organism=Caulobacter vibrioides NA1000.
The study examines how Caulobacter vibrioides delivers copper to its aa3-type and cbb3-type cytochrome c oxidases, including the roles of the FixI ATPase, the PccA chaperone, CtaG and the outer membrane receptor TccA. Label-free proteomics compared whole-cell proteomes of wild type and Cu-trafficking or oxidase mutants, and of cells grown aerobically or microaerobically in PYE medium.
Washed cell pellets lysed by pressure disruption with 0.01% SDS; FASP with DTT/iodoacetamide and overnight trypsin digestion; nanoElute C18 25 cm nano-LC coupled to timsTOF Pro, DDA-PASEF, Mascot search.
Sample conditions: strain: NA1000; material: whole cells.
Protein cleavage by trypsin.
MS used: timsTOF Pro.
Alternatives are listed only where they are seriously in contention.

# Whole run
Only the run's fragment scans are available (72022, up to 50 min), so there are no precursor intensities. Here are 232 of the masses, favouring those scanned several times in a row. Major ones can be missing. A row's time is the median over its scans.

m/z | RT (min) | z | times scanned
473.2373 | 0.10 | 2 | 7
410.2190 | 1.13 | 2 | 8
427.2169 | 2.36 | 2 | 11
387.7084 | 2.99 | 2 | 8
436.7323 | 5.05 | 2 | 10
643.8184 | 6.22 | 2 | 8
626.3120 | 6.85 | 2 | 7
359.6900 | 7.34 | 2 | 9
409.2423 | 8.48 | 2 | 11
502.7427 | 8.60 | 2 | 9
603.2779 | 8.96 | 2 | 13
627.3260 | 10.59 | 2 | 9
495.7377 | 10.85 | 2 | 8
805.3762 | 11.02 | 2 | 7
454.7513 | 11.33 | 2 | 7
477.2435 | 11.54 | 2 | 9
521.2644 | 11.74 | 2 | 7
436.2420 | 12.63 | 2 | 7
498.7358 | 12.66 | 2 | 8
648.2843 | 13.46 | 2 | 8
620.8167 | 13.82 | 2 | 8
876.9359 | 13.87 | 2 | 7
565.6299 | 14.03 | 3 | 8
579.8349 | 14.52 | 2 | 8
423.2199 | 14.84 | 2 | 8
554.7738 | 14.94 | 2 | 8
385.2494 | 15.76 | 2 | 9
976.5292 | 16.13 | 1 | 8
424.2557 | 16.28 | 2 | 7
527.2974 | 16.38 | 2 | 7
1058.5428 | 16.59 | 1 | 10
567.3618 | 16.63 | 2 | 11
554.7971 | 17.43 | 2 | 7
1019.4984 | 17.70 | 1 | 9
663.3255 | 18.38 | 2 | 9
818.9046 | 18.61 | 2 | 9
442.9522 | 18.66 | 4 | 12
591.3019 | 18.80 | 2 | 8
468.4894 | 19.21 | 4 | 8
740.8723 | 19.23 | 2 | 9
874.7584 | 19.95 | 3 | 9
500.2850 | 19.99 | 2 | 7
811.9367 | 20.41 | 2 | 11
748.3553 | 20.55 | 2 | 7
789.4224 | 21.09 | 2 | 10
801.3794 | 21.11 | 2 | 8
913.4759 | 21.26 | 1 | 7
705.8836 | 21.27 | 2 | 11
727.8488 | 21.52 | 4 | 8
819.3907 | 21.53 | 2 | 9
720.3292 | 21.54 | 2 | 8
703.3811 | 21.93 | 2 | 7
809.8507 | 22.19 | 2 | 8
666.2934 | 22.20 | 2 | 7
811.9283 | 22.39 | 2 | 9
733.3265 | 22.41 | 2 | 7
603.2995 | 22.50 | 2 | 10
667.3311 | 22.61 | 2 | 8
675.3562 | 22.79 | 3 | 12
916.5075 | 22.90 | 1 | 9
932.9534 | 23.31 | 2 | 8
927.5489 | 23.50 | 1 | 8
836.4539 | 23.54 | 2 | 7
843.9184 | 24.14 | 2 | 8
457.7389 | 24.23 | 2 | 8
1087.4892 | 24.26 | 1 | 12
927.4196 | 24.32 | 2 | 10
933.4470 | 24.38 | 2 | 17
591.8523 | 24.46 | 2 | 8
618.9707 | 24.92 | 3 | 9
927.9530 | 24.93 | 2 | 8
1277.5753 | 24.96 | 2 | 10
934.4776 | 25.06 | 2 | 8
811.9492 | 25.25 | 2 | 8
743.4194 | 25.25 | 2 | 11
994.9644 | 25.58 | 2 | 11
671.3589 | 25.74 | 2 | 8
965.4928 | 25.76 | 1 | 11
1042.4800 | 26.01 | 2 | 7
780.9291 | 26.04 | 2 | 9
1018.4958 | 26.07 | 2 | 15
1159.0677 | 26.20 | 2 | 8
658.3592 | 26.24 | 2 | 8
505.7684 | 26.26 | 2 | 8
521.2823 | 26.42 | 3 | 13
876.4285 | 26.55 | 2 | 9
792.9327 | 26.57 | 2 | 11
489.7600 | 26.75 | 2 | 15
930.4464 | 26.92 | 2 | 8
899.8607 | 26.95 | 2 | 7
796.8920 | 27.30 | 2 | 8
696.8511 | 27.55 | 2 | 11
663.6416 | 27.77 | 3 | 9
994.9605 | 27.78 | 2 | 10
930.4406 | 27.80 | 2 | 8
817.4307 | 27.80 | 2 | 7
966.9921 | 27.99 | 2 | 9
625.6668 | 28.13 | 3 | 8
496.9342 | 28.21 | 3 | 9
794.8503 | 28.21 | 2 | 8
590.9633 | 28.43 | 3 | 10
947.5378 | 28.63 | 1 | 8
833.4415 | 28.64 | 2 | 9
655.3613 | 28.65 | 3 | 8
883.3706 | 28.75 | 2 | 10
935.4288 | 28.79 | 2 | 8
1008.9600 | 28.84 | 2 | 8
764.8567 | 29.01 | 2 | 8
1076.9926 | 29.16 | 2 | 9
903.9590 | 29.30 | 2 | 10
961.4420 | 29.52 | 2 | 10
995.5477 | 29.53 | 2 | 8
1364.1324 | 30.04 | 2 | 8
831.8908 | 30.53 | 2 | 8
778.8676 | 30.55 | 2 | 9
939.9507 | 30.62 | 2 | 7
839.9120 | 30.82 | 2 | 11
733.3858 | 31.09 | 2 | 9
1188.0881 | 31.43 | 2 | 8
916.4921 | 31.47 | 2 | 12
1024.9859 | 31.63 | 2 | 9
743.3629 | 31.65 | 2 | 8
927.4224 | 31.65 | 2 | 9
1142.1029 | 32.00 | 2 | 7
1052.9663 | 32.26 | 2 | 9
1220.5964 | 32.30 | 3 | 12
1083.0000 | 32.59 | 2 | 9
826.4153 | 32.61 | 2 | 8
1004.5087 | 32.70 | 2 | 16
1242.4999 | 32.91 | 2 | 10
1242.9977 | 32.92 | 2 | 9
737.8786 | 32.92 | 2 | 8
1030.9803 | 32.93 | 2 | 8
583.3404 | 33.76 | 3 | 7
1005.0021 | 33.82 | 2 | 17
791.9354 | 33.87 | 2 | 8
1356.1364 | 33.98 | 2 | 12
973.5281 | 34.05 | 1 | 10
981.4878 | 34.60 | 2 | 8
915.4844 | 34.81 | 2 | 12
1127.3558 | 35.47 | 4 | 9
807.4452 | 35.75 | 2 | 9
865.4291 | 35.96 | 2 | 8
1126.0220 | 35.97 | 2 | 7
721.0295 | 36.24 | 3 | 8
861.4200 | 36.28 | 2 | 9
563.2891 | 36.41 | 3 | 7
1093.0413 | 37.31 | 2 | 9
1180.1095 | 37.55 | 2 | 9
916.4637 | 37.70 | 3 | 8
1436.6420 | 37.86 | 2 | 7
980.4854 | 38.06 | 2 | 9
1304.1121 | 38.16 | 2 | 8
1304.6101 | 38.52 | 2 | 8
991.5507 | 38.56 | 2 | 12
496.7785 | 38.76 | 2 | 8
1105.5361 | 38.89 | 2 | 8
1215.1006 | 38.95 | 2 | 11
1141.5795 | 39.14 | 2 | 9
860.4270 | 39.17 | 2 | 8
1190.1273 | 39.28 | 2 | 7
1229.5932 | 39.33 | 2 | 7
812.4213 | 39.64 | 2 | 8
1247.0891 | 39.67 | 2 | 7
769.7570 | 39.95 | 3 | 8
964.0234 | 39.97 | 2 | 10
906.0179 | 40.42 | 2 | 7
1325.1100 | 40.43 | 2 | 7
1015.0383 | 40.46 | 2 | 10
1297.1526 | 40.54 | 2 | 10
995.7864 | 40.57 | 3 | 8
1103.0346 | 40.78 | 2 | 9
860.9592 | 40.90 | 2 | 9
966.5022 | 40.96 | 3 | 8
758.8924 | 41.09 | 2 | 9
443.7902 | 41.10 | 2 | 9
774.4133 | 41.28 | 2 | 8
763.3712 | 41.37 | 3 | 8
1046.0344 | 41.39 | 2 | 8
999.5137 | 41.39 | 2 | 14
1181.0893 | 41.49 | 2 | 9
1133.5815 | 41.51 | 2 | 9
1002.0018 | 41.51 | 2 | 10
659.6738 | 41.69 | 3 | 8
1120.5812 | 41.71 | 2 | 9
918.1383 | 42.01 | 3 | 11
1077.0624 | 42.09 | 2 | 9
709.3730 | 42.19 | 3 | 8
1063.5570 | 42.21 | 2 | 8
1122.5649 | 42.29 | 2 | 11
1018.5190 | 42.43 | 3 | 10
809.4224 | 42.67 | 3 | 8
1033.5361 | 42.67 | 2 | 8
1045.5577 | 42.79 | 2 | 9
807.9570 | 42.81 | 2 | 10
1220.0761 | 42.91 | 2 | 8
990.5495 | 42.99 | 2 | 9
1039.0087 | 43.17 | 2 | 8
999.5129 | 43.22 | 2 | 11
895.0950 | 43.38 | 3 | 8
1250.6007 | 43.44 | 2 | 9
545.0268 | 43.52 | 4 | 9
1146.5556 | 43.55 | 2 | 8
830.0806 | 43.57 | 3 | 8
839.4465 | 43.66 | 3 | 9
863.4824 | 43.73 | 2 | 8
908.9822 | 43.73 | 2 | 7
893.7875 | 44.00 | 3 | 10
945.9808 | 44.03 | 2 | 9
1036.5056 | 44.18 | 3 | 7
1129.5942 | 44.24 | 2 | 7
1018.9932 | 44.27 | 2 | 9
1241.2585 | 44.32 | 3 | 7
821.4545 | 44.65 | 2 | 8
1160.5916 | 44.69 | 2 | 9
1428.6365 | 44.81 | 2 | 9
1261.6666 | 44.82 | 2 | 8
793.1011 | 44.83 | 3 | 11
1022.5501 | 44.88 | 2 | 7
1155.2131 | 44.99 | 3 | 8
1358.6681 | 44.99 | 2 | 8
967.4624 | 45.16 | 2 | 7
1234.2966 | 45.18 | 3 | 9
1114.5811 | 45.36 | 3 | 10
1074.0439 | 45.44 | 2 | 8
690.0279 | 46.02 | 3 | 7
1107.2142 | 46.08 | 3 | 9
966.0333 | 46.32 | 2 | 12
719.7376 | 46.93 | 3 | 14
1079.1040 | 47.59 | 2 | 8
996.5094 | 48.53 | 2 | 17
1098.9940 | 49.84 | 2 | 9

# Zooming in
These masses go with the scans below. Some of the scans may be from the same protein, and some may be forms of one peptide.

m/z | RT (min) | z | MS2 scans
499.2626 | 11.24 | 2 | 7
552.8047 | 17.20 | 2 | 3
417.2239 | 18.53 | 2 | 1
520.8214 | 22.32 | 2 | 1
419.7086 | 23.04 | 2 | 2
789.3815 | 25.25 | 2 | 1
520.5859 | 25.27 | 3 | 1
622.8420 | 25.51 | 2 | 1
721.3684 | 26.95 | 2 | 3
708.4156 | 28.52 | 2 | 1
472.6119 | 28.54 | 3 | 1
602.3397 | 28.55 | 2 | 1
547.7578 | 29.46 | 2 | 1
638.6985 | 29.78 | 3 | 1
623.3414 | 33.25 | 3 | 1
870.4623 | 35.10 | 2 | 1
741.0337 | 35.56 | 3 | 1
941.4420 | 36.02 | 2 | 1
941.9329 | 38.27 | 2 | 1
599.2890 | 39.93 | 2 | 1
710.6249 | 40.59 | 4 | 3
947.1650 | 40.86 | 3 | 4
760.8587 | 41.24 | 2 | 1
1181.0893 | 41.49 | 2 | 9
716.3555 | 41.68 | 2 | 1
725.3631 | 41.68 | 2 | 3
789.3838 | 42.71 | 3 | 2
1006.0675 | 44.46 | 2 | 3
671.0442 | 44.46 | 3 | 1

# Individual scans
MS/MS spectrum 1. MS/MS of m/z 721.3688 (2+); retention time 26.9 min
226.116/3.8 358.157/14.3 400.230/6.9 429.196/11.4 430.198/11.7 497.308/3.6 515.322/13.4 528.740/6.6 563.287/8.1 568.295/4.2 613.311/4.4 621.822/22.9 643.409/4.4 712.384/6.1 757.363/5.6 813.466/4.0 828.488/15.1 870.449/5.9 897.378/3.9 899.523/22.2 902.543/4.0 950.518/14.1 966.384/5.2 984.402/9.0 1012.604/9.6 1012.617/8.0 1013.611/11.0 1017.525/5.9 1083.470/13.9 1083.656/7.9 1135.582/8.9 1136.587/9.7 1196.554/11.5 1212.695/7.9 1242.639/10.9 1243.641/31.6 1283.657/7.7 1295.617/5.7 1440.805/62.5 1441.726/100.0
Peak assignments:
813.47 → y7
950.52 → y8
1136.59 → y10
1283.66 → y11
984.40 → b9
1083.47 → b10
1196.55 → b11
1295.62 → b12
966.38 → b9-H2O
1441.73 → prec
Possible identities:
1. SAFGEHHMSVLVK (confidence 0.99)
From: Type IV secretion system protein virB4 (CCNA_02501, A0A0H3CAP0)

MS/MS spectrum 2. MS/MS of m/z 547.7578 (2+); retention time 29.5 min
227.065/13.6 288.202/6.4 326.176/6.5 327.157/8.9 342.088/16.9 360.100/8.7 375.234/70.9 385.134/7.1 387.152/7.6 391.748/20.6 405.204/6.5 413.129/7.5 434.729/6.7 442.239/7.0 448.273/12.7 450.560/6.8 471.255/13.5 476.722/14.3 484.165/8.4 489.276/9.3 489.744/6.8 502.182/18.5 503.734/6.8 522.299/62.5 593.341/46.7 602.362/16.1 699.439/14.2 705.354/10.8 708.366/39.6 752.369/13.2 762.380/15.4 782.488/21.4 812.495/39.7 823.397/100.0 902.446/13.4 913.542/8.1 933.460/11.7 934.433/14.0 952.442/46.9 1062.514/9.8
Peak assignments:
288.20 → y2
375.23 → y3
522.30 → y4
593.34 → y5
708.37 → y6
823.40 → y7
952.44 → y8
476.72 → y8++
387.15 → b4
502.18 → b5
934.43 → y8-H2O
503.73 → y9-NH3++
484.17 → b5-H2O
Possible identities:
1. AAEDDAFSLR (confidence 0.99)
From: Type IV secretion system protein virB4 (CCNA_02501, A0A0H3CAP0)

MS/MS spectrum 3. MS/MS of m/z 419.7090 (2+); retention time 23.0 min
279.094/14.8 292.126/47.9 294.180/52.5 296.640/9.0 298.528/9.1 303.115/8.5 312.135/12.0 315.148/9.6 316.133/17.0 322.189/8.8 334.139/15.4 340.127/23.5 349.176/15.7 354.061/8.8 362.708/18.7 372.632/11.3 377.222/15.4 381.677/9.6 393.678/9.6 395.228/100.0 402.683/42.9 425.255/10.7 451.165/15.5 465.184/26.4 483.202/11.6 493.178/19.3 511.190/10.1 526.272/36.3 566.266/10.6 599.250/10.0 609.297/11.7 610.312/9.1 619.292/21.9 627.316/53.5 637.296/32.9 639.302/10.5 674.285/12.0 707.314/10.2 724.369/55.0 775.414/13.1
Peak assignments:
294.18 → y2
395.23 → y3
526.27 → y4
627.32 → y5
724.37 → y6
377.22 → y3-H2O
Possible identities:
1. NPTMTFK (confidence 0.99)
From: YceI-like domain protein (CCNA_02203, A0A0H3C990)

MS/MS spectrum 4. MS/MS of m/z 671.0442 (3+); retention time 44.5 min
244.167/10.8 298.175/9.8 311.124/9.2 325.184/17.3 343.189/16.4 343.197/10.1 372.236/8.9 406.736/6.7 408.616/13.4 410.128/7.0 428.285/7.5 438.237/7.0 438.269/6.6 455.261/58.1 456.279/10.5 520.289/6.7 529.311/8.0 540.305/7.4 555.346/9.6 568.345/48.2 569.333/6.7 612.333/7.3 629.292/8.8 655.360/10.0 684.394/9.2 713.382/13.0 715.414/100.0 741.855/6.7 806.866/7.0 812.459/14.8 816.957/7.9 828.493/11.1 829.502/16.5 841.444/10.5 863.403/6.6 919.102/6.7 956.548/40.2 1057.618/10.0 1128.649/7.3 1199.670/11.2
Peak assignments:
244.17 → y2
455.26 → y4
568.35 → y5
715.41 → y6
828.49 → y7
956.55 → y8
1057.62 → y9
529.31 → y9++
1128.65 → y10
1199.67 → y11
343.20 → b4
456.28 → b5
555.35 → b6
684.39 → b7
812.46 → b8
438.24 → y4-NH3
655.36 → y12-H2O++
325.18 → b4-H2O
438.27 → b5-H2O
428.29 → a5
Possible identities:
1. IASAIVEQAATQIFLPNPK (confidence 0.99)
From: Type IV secretion system protein virB4 (CCNA_02501, A0A0H3CAP0)

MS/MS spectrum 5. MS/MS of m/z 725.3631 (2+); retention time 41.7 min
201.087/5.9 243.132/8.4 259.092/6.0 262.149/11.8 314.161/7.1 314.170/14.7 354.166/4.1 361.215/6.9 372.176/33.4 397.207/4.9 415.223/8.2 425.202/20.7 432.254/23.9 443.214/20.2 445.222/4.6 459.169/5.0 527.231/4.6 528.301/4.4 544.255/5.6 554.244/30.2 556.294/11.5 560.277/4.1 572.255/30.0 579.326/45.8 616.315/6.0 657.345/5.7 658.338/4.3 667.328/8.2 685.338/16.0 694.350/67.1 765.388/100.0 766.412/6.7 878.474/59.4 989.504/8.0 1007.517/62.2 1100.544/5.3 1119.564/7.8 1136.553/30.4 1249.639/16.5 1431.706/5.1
Peak assignments:
262.15 → y2
361.22 → y3
432.25 → y4
579.33 → y5
694.35 → y6
765.39 → y7
878.47 → y8
1007.52 → y9
1136.55 → y10
1249.64 → y11
201.09 → b2
314.17 → b3
443.21 → b4
572.26 → b5
685.34 → b6
415.22 → y4-NH3
989.50 → y9-H2O
616.32 → y11-H2O++
425.20 → b4-H2O
554.24 → b5-H2O
667.33 → b6-H2O
657.35 → a6
243.13 → internal LE
259.09 → internal EE
354.17 → internal LEE-H2O
372.18 → internal LEE
Possible identities:
1. EALEELADFAVSR (confidence 0.99)
From: Octaprenyl diphosphate synthase (CCNA_02198, A0A0H3C986)

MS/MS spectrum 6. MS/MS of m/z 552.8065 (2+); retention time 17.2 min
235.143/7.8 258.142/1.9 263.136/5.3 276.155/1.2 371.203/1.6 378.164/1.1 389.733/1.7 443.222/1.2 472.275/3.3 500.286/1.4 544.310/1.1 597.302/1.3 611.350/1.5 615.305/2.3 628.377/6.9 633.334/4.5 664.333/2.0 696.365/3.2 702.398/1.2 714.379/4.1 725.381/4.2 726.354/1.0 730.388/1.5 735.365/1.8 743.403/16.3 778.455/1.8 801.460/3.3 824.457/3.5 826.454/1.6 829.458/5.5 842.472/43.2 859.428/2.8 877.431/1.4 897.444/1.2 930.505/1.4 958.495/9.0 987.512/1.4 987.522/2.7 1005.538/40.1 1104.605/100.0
Peak assignments:
276.16 → y2
472.28 → y4
628.38 → y5
743.40 → y6
842.47 → y7
1005.54 → y8
263.14 → b2
633.33 → b5
730.39 → b6
829.46 → b7
958.50 → b8
258.14 → y2-H2O
611.35 → y5-NH3
824.46 → y7-H2O
987.52 → y8-H2O
235.14 → a2
702.40 → a6
801.46 → a7
930.51 → a8
1104.61 → prec
371.20 → internal VDR
378.16 → internal YVD
Possible identities:
1. VYVDRPVEK (confidence 0.99)
From: Articulin (CCNA_00711, A0A0H3C5D9)

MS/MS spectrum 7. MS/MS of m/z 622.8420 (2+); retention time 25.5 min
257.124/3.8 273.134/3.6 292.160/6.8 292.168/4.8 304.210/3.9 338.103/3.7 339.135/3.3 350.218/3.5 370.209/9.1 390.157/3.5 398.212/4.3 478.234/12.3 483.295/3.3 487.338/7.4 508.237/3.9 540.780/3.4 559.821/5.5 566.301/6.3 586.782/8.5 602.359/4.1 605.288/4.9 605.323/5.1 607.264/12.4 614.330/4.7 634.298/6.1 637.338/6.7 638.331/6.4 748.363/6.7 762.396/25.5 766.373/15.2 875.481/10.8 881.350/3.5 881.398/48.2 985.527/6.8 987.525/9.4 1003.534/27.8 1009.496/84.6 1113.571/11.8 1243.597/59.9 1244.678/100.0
Peak assignments:
487.34 → y4
602.36 → y5
762.40 → y6
875.48 → y7
1003.53 → y8
566.30 → y9++
370.21 → b3
483.30 → b4
985.53 → y8-H2O
1113.57 → y9-H2O
540.78 → b9-H2O++
614.33 → prec-NH3++
1244.68 → prec
Possible identities:
1. LQQLC[Carbamidomethyl]DALRK (confidence 0.99)
From: Nickel-responsive regulator NikR (CCNA_01902, A0A0H3C7P4)

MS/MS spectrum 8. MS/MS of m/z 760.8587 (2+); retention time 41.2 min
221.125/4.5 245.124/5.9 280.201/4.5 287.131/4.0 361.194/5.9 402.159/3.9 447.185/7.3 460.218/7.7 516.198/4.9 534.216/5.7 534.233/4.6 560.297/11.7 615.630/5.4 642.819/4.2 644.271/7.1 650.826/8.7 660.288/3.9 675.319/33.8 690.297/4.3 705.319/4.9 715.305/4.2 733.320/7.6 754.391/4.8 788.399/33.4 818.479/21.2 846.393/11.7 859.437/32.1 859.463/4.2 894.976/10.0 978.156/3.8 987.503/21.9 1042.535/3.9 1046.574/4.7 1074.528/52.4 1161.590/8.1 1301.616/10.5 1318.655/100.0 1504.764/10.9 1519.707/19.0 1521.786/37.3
Peak assignments:
361.19 → y2
560.30 → y4
675.32 → y5
788.40 → y6
859.44 → y7
987.50 → y8
1074.53 → y9
1318.66 → y11
447.19 → b4
534.22 → b5
733.32 → b7
846.39 → b8
1301.62 → y11-NH3
650.83 → y11-H2O++
516.20 → b5-H2O
644.27 → b6-H2O
715.31 → b7-H2O
705.32 → a7
460.22 → internal PFSQ
Possible identities:
1. SDPFSQALDQAWR (confidence 0.99)
From: Type IV secretion system protein virB4 (CCNA_02501, A0A0H3CAP0)

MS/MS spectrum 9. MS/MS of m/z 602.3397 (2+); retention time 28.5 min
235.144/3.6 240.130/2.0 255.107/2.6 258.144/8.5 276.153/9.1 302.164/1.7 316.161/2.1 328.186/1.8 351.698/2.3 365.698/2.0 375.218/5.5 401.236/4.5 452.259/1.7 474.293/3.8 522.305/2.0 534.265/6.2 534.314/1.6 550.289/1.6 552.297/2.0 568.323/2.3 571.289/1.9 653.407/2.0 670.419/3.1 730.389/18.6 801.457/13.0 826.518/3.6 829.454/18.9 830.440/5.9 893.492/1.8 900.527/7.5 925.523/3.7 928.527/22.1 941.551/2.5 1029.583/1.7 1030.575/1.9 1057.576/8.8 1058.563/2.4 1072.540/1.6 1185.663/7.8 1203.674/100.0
Peak assignments:
276.15 → y2
375.22 → y3
474.29 → y4
670.42 → y6
826.52 → y7
941.55 → y8
534.27 → b4
316.16 → b5++
730.39 → b6
365.70 → b6++
829.45 → b7
928.53 → b8
1057.58 → b9
258.14 → y2-H2O
235.14 → a2
900.53 → a8
1203.67 → prec
328.19 → internal VVE
Possible identities:
1. YVDRPVVVEK (confidence 0.99)
From: Articulin (CCNA_00711, A0A0H3C5D9)

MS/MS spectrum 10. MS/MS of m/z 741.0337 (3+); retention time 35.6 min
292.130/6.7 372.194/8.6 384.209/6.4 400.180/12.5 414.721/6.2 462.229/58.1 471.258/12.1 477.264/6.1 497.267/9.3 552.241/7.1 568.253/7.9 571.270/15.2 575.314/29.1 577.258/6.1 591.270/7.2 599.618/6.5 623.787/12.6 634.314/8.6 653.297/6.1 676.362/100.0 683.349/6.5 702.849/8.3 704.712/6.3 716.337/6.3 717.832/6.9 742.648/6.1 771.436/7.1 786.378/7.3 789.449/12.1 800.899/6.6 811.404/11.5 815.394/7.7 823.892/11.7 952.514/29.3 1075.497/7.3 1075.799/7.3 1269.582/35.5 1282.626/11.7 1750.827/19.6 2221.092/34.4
Peak assignments:
462.23 → y4
575.31 → y5
676.36 → y6
789.45 → y7
952.51 → y8
1282.63 → y12
1750.83 → y16
471.26 → b5
811.40 → b8
571.27 → b11++
1269.58 → b13
823.89 → b16++
771.44 → y7-H2O
591.27 → b12-NH3++
815.39 → b16-NH3++
2221.09 → prec
292.13 → internal GAY
Possible identities:
1. VKDGAPGWQSDGAYLTITGER (confidence 0.90)
From: AcrB-family cation/multidrug efflux pump (CCNA_02809, A0A0H3CBK5)

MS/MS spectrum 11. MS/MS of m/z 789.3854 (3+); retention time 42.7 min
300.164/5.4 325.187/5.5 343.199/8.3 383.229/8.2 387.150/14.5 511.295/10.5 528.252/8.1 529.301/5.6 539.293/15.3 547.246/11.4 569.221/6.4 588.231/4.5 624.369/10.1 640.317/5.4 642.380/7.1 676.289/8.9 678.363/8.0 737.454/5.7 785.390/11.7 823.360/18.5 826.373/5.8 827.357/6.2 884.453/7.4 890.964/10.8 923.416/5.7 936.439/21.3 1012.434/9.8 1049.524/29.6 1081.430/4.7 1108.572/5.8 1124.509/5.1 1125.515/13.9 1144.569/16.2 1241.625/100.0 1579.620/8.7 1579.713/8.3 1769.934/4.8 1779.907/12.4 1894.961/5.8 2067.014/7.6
Peak assignments:
528.25 → y4
785.39 → y7
884.45 → y8
1144.57 → y10
1241.63 → y11
1779.91 → y16
1894.96 → y17
2067.01 → y19
826.37 → b9
1012.43 → b10
1125.52 → b11
569.22 → b6-H2O
387.15 → internal VGDD
539.29 → internal PAAWL
Possible identities:
1. AEVGDDPAAWLPPYVASVSEHR (confidence 0.90)
From: Type IV secretion system protein virB4 (CCNA_02501, A0A0H3CAP0)
Probably mixed in: SVLTQIIFEEENR (2+, m/z 789.41): y4 547.25, b6 642.38, y5 676.29, y6 823.36, y7 936.44, y8 1049.52

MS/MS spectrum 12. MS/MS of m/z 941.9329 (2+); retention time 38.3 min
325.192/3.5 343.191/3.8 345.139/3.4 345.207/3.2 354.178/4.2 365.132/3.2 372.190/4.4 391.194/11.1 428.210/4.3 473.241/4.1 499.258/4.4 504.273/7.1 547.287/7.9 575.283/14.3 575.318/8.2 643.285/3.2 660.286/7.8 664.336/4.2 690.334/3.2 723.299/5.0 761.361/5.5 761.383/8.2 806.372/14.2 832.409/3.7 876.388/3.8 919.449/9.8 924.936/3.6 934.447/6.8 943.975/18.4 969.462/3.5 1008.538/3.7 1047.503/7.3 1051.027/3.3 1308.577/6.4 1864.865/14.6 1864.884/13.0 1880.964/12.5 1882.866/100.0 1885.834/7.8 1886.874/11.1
Peak assignments:
391.19 → y3
504.27 → y4
575.32 → y5
690.33 → y6
761.38 → y7
832.41 → y8
919.45 → y9
1047.50 → y10
806.37 → y15++
428.21 → b5
575.28 → b6
1308.58 → b13
547.29 → a6
1882.87 → prec
345.14 → internal SAAD
Possible identities:
1. N[Deamidated]GVVGFC[Carbamidomethyl]TQSAADALESR (confidence 0.95)
From: Type IV secretion system protein virB4 (CCNA_02501, A0A0H3CAP0)

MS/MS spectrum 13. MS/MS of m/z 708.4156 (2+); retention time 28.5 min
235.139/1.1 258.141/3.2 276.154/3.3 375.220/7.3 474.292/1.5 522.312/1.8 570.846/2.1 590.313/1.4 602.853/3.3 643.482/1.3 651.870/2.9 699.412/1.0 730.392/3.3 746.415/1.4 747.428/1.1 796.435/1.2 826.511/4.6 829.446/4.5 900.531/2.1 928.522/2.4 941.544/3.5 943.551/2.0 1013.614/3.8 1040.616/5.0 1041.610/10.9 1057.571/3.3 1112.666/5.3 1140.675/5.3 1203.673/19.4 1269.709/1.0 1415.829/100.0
Relative to scan 9, this peptide measures about 212.15 Da heavier. The peaks in common include scan 9's y2, y3, y4, y7 and y8. Shifted by that mass: scan 9's b4 to 746.42 (b6 here), b7 to 1041.61 (b9 here), b8 to 1140.68 (b10 here), b9 to 1269.71 (b11 here).
Peak assignments:
276.15 → y2
375.22 → y3
474.29 → y4
826.51 → y7
941.54 → y8
1040.62 → y9
1203.67 → y10
651.87 → y11++
590.31 → b5
746.42 → b6
1041.61 → b9
1140.68 → b10
570.85 → b10++
1269.71 → b11
258.14 → y2-H2O
1013.61 → a9
699.41 → prec-H2O++
1415.83 → prec
Possible identities:
1. IVYVDRPVVVEK (confidence 0.99)
From: Articulin (CCNA_00711, A0A0H3C5D9)

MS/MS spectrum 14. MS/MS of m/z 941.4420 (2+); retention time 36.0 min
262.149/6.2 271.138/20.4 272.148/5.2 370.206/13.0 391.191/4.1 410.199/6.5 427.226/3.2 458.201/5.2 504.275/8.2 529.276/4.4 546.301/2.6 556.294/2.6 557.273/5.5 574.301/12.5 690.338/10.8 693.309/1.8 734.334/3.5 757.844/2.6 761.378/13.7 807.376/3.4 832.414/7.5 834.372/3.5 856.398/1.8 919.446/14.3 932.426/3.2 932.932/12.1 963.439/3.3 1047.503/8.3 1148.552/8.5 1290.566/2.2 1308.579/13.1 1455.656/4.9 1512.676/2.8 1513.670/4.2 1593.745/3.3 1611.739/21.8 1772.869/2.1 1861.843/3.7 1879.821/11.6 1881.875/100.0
Against scan 12, this peptide measures about 0.98 Da lighter. Shared peaks include that scan's y3, y4, y6, y7, y8, y9 and y10. Moved by the same mass: scan 12's b5 to 427.23, b6 to 574.30.
Peak assignments:
262.15 → y2
391.19 → y3
504.28 → y4
690.34 → y6
761.38 → y7
832.41 → y8
919.45 → y9
1047.50 → y10
1148.55 → y11
1308.58 → y12
1455.66 → y13
1512.68 → y14
1611.74 → y15
271.14 → b3
370.21 → b4
427.23 → b5
574.30 → b6
734.33 → b7
963.44 → b9
1593.75 → y15-H2O
410.20 → b5-NH3
556.29 → b6-H2O
557.27 → b6-NH3
546.30 → a6
932.43 → prec-H2O++
932.93 → prec-NH3++
1881.88 → prec
1513.67 → y14 isotope
Possible identities:
1. NGVVGFC[Carbamidomethyl]TQSAADALESR (confidence 0.99)
From: Type IV secretion system protein virB4 (CCNA_02501, A0A0H3CAP0)

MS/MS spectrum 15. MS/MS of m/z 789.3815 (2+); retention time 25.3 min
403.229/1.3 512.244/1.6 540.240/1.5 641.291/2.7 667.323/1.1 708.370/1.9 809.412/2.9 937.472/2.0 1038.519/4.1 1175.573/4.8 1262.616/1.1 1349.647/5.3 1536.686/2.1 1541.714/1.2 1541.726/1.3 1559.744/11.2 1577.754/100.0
Peak assignments:
403.23 → y3
708.37 → y6
809.41 → y7
937.47 → y8
1038.52 → y9
1175.57 → y10
1262.62 → y11
1349.65 → y12
540.24 → b5
641.29 → b6
512.24 → a5
1577.75 → prec
Possible identities:
1. LDSSHTQTSFAIDR (confidence 0.99)
From: YceI-like domain protein (CCNA_02203, A0A0H3C990)

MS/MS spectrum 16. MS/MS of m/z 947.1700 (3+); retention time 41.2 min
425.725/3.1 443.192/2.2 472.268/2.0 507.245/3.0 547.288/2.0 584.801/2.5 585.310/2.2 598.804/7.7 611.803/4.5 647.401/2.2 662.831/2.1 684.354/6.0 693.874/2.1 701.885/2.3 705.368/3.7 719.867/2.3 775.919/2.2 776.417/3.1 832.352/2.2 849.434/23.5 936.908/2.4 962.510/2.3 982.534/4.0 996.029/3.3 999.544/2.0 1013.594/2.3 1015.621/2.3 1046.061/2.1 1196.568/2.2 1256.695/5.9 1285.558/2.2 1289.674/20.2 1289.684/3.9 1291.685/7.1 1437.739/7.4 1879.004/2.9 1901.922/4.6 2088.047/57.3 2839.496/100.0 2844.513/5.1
Peak assignments:
849.43 → y9
962.51 → y10
547.29 → y11++
1289.67 → y13
701.89 → y14++
1196.57 → b11
598.80 → b11++
1437.74 → b14
775.92 → b15++
996.03 → b19++
1291.69 → b12-H2O
2839.50 → prec
776.42 → b15++ isotope
Possible identities:
1. LPEATRNDLDAIGALPVMLPHGASAGPR (confidence 0.60)
2. none of these (confidence 0.40)
From: AcrB-family cation/multidrug efflux pump (CCNA_02809, A0A0H3CBK5), if the peptide is right

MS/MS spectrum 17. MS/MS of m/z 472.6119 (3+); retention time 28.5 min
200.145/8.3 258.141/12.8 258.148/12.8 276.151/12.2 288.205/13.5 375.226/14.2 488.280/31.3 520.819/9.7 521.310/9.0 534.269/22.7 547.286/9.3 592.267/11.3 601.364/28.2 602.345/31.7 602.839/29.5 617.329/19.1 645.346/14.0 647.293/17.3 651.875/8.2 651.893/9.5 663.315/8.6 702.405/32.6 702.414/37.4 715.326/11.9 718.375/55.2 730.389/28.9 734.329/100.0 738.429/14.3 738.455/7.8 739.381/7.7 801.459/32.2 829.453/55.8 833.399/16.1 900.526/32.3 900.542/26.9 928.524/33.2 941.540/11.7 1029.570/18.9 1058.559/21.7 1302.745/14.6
The same neutral mass as scan 13, in a different charge state and at about the same time. The peaks in common include scan 13's y2, y3, y8 and y11++.
Peak assignments:
276.15 → y2
375.23 → y3
941.54 → y8
520.82 → y9++
602.35 → y10++
1302.75 → y11
651.88 → y11++
521.31 → b9++
258.15 → y2-H2O
Possible identities:
1. IVYVDRPVVVEK (confidence 0.90)
From: Articulin (CCNA_00711, A0A0H3C5D9)

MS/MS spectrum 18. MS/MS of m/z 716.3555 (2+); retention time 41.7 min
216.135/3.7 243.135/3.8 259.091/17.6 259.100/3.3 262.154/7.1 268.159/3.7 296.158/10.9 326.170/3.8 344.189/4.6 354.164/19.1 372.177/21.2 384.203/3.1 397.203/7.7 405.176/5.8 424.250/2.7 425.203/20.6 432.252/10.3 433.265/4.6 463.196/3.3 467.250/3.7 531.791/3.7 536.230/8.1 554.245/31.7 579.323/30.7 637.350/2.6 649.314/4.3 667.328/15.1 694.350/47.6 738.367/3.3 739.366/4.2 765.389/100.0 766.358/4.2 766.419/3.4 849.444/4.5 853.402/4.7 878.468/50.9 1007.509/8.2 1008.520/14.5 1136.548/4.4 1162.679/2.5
Against scan 5, the neutral mass is about 18.02 Da lighter. Shared peaks include scan 5's y2, y4, y5, y6, y7, y8, y9 and y10. Moved by the same mass: that scan's b3 to 296.16, b4 to 425.20, b5 to 554.25, b6 to 667.33.
Peak assignments:
262.15 → y2
432.25 → y4
579.32 → y5
694.35 → y6
765.39 → y7
878.47 → y8
1007.51 → y9
1136.55 → y10
296.16 → b3
425.20 → b4
554.25 → b5
667.33 → b6
738.37 → b7
853.40 → b8
344.19 → y3-NH3
536.23 → b5-H2O
649.31 → b6-H2O
243.14 → internal LE
259.09 → internal EE
354.16 → internal LEE-H2O
372.18 → internal LEE
405.18 → internal ADFA
Possible identities:
1. [Glu->pyro-Glu]-EALEELADFAVSR (confidence 0.70)
2. none of these (confidence 0.30)
From: Octaprenyl diphosphate synthase (CCNA_02198, A0A0H3C986), if the peptide is right

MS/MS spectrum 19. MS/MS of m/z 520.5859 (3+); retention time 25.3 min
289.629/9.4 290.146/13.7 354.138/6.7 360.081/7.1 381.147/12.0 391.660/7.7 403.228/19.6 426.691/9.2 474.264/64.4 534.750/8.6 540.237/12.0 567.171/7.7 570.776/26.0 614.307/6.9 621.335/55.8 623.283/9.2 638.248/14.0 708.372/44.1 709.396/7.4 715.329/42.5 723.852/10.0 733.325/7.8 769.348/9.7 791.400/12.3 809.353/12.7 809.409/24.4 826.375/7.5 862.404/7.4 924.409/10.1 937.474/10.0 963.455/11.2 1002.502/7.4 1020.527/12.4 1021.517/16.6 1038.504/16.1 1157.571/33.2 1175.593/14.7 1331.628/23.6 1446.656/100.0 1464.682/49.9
Peak assignments: nothing assigned
Possible identities: not identified

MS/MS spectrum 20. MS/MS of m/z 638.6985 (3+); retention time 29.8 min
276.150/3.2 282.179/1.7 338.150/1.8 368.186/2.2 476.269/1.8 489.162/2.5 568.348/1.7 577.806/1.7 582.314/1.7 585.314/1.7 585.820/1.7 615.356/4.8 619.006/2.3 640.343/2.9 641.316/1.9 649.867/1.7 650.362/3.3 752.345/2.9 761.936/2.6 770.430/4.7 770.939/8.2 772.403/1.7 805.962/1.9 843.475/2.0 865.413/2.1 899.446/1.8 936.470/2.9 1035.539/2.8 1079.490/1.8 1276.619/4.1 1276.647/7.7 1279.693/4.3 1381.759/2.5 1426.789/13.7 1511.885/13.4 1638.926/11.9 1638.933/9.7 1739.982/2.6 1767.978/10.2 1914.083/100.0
Peak assignments:
276.15 → y2
650.36 → y11++
615.36 → b5
843.48 → b7
649.87 → b11++
1426.79 → b12
770.43 → b13++
1638.93 → b14
1767.98 → b15
585.31 → y10-NH3++
1739.98 → y15-H2O
761.94 → b13-NH3++
1914.08 → prec
585.82 → y10-NH3++ isotope
Possible identities:
1. RVPVYIDRPTTQIVEK (confidence 0.90)
From: Articulin (CCNA_00711, A0A0H3C5D9)

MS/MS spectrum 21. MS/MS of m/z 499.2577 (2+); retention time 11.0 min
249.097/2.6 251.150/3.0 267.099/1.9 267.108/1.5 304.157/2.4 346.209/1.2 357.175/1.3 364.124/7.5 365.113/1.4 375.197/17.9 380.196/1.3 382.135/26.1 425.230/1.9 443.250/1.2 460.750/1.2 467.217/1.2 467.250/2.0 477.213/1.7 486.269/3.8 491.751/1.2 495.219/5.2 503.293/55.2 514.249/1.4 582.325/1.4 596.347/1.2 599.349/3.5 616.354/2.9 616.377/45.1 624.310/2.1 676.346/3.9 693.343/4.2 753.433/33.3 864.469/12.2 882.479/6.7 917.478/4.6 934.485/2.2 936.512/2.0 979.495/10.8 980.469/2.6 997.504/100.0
Peak assignments:
304.16 → y2
375.20 → y3
503.29 → y4
616.38 → y5
753.43 → y6
882.48 → y7
382.14 → b3
495.22 → b4
486.27 → y4-NH3
599.35 → y5-NH3
864.47 → y7-H2O
364.12 → b3-H2O
477.21 → b4-H2O
676.35 → b6-H2O
997.50 → prec
249.10 → internal EH-H2O
251.15 → internal HL
267.11 → internal EH
Possible identities:
1. DEHLKAER (confidence 0.99)
From: YceI-like domain protein (CCNA_02203, A0A0H3C990)

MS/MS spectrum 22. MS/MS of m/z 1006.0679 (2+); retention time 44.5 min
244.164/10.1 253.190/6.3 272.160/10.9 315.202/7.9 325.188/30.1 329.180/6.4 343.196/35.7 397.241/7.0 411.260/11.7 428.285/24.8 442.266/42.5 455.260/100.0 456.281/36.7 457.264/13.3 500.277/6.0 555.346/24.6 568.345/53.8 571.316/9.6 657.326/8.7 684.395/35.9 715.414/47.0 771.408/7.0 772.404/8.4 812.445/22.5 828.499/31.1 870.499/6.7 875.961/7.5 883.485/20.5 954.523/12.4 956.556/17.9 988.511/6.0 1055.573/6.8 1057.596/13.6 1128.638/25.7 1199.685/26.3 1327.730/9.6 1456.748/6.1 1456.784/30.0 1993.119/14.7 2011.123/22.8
The same neutral mass as scan 4, in a different charge state and at about the same time. Recurring here: scan 4's y4, y5, y6, y7, y8, y9, y10 and y11.
Peak assignments:
244.16 → y2
455.26 → y4
568.35 → y5
715.41 → y6
828.50 → y7
956.56 → y8
1057.60 → y9
1128.64 → y10
1199.69 → y11
1327.73 → y12
1456.78 → y13
870.50 → y16++
272.16 → b3
343.20 → b4
456.28 → b5
555.35 → b6
684.40 → b7
812.45 → b8
883.49 → b9
954.52 → b10
1055.57 → b11
325.19 → b4-H2O
315.20 → a4
428.29 → a5
2011.12 → prec
Possible identities:
1. IASAIVEQAATQIFLPNPK (confidence 0.99)
From: Type IV secretion system protein virB4 (CCNA_02501, A0A0H3CAP0)

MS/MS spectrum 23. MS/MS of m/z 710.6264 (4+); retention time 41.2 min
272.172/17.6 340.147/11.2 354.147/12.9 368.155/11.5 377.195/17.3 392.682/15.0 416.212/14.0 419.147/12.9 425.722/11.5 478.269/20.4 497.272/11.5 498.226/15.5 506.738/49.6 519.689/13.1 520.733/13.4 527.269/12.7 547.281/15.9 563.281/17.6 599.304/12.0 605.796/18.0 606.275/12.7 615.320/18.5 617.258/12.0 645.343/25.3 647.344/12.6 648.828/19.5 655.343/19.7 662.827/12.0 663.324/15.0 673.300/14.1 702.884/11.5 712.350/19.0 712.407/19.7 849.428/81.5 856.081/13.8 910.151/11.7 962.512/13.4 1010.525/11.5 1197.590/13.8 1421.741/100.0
Peak assignments:
272.17 → y2
615.32 → y7
849.43 → y9
962.51 → y10
547.28 → y11++
645.34 → y13++
1010.53 → b9
563.28 → b10++
655.34 → b12++
416.21 → y9-H2O++
Possible identities:
1. LPEATRNDLDAIGALPVMLPHGASAGPR (confidence 0.90)
From: AcrB-family cation/multidrug efflux pump (CCNA_02809, A0A0H3CBK5)

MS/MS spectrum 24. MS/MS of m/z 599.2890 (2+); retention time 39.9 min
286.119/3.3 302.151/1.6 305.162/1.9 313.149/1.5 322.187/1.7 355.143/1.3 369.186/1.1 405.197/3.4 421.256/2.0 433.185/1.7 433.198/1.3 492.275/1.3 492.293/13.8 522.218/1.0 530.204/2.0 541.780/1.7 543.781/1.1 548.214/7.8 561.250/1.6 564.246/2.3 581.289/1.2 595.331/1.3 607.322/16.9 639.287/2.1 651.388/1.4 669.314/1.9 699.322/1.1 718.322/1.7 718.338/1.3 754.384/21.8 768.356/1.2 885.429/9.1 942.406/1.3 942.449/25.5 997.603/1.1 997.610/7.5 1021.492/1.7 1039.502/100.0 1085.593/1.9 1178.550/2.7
Peak assignments:
322.19 → y2
421.26 → y3
492.29 → y4
607.32 → y5
754.38 → y6
885.43 → y7
942.45 → y8
1039.50 → y9
313.15 → b4
305.16 → y2-NH3
369.19 → y6-NH3++
1021.49 → y9-H2O
548.21 → internal PGMFD
Possible identities:
1. SAPGMFDAVFR (confidence 0.99)
From: Type IV secretion system protein virB4 (CCNA_02501, A0A0H3CAP0)

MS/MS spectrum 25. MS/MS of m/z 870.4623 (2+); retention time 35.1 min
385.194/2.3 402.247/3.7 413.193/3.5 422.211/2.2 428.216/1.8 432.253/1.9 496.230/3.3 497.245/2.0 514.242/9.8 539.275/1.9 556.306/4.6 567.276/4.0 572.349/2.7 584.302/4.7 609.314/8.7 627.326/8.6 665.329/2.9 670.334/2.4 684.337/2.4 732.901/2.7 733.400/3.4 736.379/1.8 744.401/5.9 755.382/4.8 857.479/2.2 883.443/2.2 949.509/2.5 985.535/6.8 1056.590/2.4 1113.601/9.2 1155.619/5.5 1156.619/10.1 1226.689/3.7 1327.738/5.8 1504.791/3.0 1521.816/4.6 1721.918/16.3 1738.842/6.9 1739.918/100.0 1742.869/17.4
Peak assignments:
402.25 → y3
572.35 → y5
744.40 → y7
857.48 → y8
985.54 → y10
1056.59 → y11
1113.60 → y12
1226.69 → y13
1327.74 → y14
732.90 → y15++
1521.82 → y16
413.19 → b4
514.24 → b5
627.33 → b6
755.38 → b8
883.44 → b10
1504.79 → y16-NH3
496.23 → b5-H2O
609.31 → b6-H2O
1739.92 → prec
733.40 → y15++ isotope
Possible identities:
1. AFGHTIGAGAIGDAVNIR (confidence 0.99)
From: YceI-like domain protein (CCNA_02203, A0A0H3C990)

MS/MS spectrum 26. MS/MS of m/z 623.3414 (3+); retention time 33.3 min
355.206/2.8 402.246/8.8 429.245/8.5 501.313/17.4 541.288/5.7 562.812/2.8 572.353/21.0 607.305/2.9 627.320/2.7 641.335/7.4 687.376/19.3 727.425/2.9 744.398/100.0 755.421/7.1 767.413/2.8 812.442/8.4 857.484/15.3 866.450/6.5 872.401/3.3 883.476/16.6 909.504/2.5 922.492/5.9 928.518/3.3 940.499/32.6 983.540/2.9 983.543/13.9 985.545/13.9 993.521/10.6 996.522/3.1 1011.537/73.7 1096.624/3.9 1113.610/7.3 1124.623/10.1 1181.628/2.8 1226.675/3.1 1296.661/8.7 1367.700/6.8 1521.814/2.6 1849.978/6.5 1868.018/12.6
Against scan 25, this peptide measures about 128.09 Da heavier. Shared peaks include scan 25's y3, y5, y7, y8, y10, y12, y13 and y16. Moved by the same mass: that scan's b4 to 541.29 (b5 here), b6 to 755.42 (b7 here), b8 to 883.48 (b9 here), b10 to 1011.54 (b11 here).
Peak assignments:
402.25 → y3
501.31 → y4
572.35 → y5
687.38 → y6
744.40 → y7
857.48 → y8
429.25 → y8++
928.52 → y9
985.55 → y10
1113.61 → y12
1226.68 → y13
1521.81 → y16
541.29 → b5
755.42 → b7
812.44 → b8
883.48 → b9
940.50 → b10
1011.54 → b11
1124.62 → b12
562.81 → b12++
1181.63 → b13
1296.66 → b14
1367.70 → b15
866.45 → b9-NH3
922.49 → b10-H2O
993.52 → b11-H2O
727.43 → a7
983.54 → a11
1096.62 → a12
1868.02 → prec
Possible identities:
1. KAFGHTIGAGAIGDAVNIR (confidence 0.99)
From: YceI-like domain protein (CCNA_02203, A0A0H3C990)

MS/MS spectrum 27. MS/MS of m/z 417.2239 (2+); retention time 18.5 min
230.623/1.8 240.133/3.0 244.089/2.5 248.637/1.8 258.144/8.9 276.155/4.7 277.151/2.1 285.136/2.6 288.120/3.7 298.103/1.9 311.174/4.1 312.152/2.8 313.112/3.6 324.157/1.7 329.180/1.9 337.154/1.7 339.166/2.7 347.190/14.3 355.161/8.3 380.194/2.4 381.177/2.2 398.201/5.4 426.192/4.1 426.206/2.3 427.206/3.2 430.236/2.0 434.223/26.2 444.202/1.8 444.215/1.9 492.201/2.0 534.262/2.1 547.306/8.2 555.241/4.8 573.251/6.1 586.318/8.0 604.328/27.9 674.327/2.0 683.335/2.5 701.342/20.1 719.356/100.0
Peak assignments:
276.16 → y2
347.19 → y3
434.22 → y4
329.18 → b4
258.14 → y2-H2O
311.17 → b4-H2O
Possible identities:
1. TVAGASAEK (confidence 0.75)
2. EKADELK via the M+1 peak (confidence 0.05)
3. none of these (confidence 0.20)
Different peptides fit this precursor.
From: a variant or close relative of AcrB-family cation/multidrug efflux pump (CCNA_02809, A0A0H3CBK5), if the peptide is right

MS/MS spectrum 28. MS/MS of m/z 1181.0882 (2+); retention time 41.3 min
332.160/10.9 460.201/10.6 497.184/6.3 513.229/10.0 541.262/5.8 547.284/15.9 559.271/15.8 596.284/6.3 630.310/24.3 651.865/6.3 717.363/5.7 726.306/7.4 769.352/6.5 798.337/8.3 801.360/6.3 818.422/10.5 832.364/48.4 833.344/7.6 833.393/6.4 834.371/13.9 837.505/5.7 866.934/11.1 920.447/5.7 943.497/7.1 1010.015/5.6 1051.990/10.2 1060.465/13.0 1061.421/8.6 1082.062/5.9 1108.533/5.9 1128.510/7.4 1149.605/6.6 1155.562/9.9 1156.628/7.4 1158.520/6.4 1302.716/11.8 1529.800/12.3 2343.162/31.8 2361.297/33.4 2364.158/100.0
Peak assignments:
1529.80 → y14
460.20 → b5
559.27 → b6
630.31 → b7
832.36 → b9
1060.47 → b11
541.26 → b6-H2O
Possible identities:
1. TGTAEVASDPMPPNASDSFIILK (confidence 0.60)
2. none of these (confidence 0.40)
From: AcrB-family cation/multidrug efflux pump (CCNA_02809, A0A0H3CBK5), if the peptide is right

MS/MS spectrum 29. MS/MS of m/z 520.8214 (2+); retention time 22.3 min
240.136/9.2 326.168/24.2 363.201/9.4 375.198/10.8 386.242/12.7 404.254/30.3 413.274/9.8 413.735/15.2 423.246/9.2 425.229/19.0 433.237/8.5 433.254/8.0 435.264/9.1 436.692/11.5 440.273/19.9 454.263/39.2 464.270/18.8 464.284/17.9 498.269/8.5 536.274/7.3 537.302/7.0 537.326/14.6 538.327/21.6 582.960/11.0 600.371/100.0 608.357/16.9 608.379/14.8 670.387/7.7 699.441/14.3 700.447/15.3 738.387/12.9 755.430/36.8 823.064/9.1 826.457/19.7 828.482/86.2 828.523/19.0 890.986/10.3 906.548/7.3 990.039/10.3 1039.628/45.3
Peak assignments:
404.25 → y3
600.37 → y5
699.44 → y6
828.48 → y7
464.28 → y8++
538.33 → b5
386.24 → y3-H2O
Possible identities:
1. LVEVPVEKK (confidence 0.99)
From: Articulin (CCNA_00711, A0A0H3C5D9)

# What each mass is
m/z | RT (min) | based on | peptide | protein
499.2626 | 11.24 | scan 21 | DEHLKAER | YceI-like domain protein (A0A0H3C990)
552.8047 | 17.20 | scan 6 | VYVDRPVEK | Articulin (A0A0H3C5D9)
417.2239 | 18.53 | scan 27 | TVAGASAEK (uncertain) | a variant or close relative of AcrB-family cation/multidrug efflux pump (A0A0H3CBK5), if the peptide is right
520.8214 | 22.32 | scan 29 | LVEVPVEKK | Articulin (A0A0H3C5D9)
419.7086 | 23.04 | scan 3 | NPTMTFK | YceI-like domain protein (A0A0H3C990)
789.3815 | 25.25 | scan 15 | LDSSHTQTSFAIDR | YceI-like domain protein (A0A0H3C990)
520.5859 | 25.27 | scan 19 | not assigned | -
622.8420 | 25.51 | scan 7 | LQQLC[Carbamidomethyl]DALRK | Nickel-responsive regulator NikR (A0A0H3C7P4)
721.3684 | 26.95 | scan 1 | SAFGEHHMSVLVK | Type IV secretion system protein virB4 (A0A0H3CAP0)
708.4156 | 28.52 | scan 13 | IVYVDRPVVVEK | Articulin (A0A0H3C5D9)
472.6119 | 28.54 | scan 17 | IVYVDRPVVVEK | Articulin (A0A0H3C5D9)
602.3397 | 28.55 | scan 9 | YVDRPVVVEK | Articulin (A0A0H3C5D9)
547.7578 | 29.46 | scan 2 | AAEDDAFSLR | Type IV secretion system protein virB4 (A0A0H3CAP0)
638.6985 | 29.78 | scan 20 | RVPVYIDRPTTQIVEK | Articulin (A0A0H3C5D9)
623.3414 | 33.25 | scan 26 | KAFGHTIGAGAIGDAVNIR | YceI-like domain protein (A0A0H3C990)
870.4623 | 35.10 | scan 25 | AFGHTIGAGAIGDAVNIR | YceI-like domain protein (A0A0H3C990)
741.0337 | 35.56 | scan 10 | VKDGAPGWQSDGAYLTITGER | AcrB-family cation/multidrug efflux pump (A0A0H3CBK5)
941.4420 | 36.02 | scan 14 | NGVVGFC[Carbamidomethyl]TQSAADALESR | Type IV secretion system protein virB4 (A0A0H3CAP0)
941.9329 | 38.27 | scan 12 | N[Deamidated]GVVGFC[Carbamidomethyl]TQSAADALESR | Type IV secretion system protein virB4 (A0A0H3CAP0)
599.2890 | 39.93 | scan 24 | SAPGMFDAVFR | Type IV secretion system protein virB4 (A0A0H3CAP0)
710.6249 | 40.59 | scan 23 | LPEATRNDLDAIGALPVMLPHGASAGPR | AcrB-family cation/multidrug efflux pump (A0A0H3CBK5)
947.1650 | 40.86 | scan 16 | LPEATRNDLDAIGALPVMLPHGASAGPR (uncertain) | AcrB-family cation/multidrug efflux pump (A0A0H3CBK5), if the peptide is right
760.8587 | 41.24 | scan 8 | SDPFSQALDQAWR | Type IV secretion system protein virB4 (A0A0H3CAP0)
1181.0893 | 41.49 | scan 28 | TGTAEVASDPMPPNASDSFIILK (uncertain) | AcrB-family cation/multidrug efflux pump (A0A0H3CBK5), if the peptide is right
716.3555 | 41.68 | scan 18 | [Glu->pyro-Glu]-EALEELADFAVSR (uncertain) | Octaprenyl diphosphate synthase (A0A0H3C986), if the peptide is right
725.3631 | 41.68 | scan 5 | EALEELADFAVSR | Octaprenyl diphosphate synthase (A0A0H3C986)
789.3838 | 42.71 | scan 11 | AEVGDDPAAWLPPYVASVSEHR | Type IV secretion system protein virB4 (A0A0H3CAP0)
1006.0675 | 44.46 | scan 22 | IASAIVEQAATQIFLPNPK | Type IV secretion system protein virB4 (A0A0H3CAP0)
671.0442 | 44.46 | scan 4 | IASAIVEQAATQIFLPNPK | Type IV secretion system protein virB4 (A0A0H3CAP0)

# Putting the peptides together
- Scans 1, 2, 4, 8, 11, 12, 14, 22 and 24: 7 peptides of Type IV secretion system protein virB4 (CCNA_02501, A0A0H3CAP0). These scans cover residues 101-113, 258-268, 300-309, 324-336, 667-703 and 773-794 of its 794 residues.
- Scans 3, 15, 21, 25 and 26: 5 peptides of YceI-like domain protein (CCNA_02203, A0A0H3C990). These scans cover residues 30-43, 89-96, 103-109 and 166-184 of its 192 residues.
- Scans 6, 9, 13, 17, 20 and 29: 5 peptides of Articulin (CCNA_00711, A0A0H3C5D9). These scans cover residues 51-78 and 103-120 of its 366 residues.
- Scans 10 and 23: 2 peptides of AcrB-family cation/multidrug efflux pump (CCNA_02809, A0A0H3CBK5). These scans cover residues 156-176 and 799-826 of its 1080 residues. Scans 16, 27 and 28 may belong here too.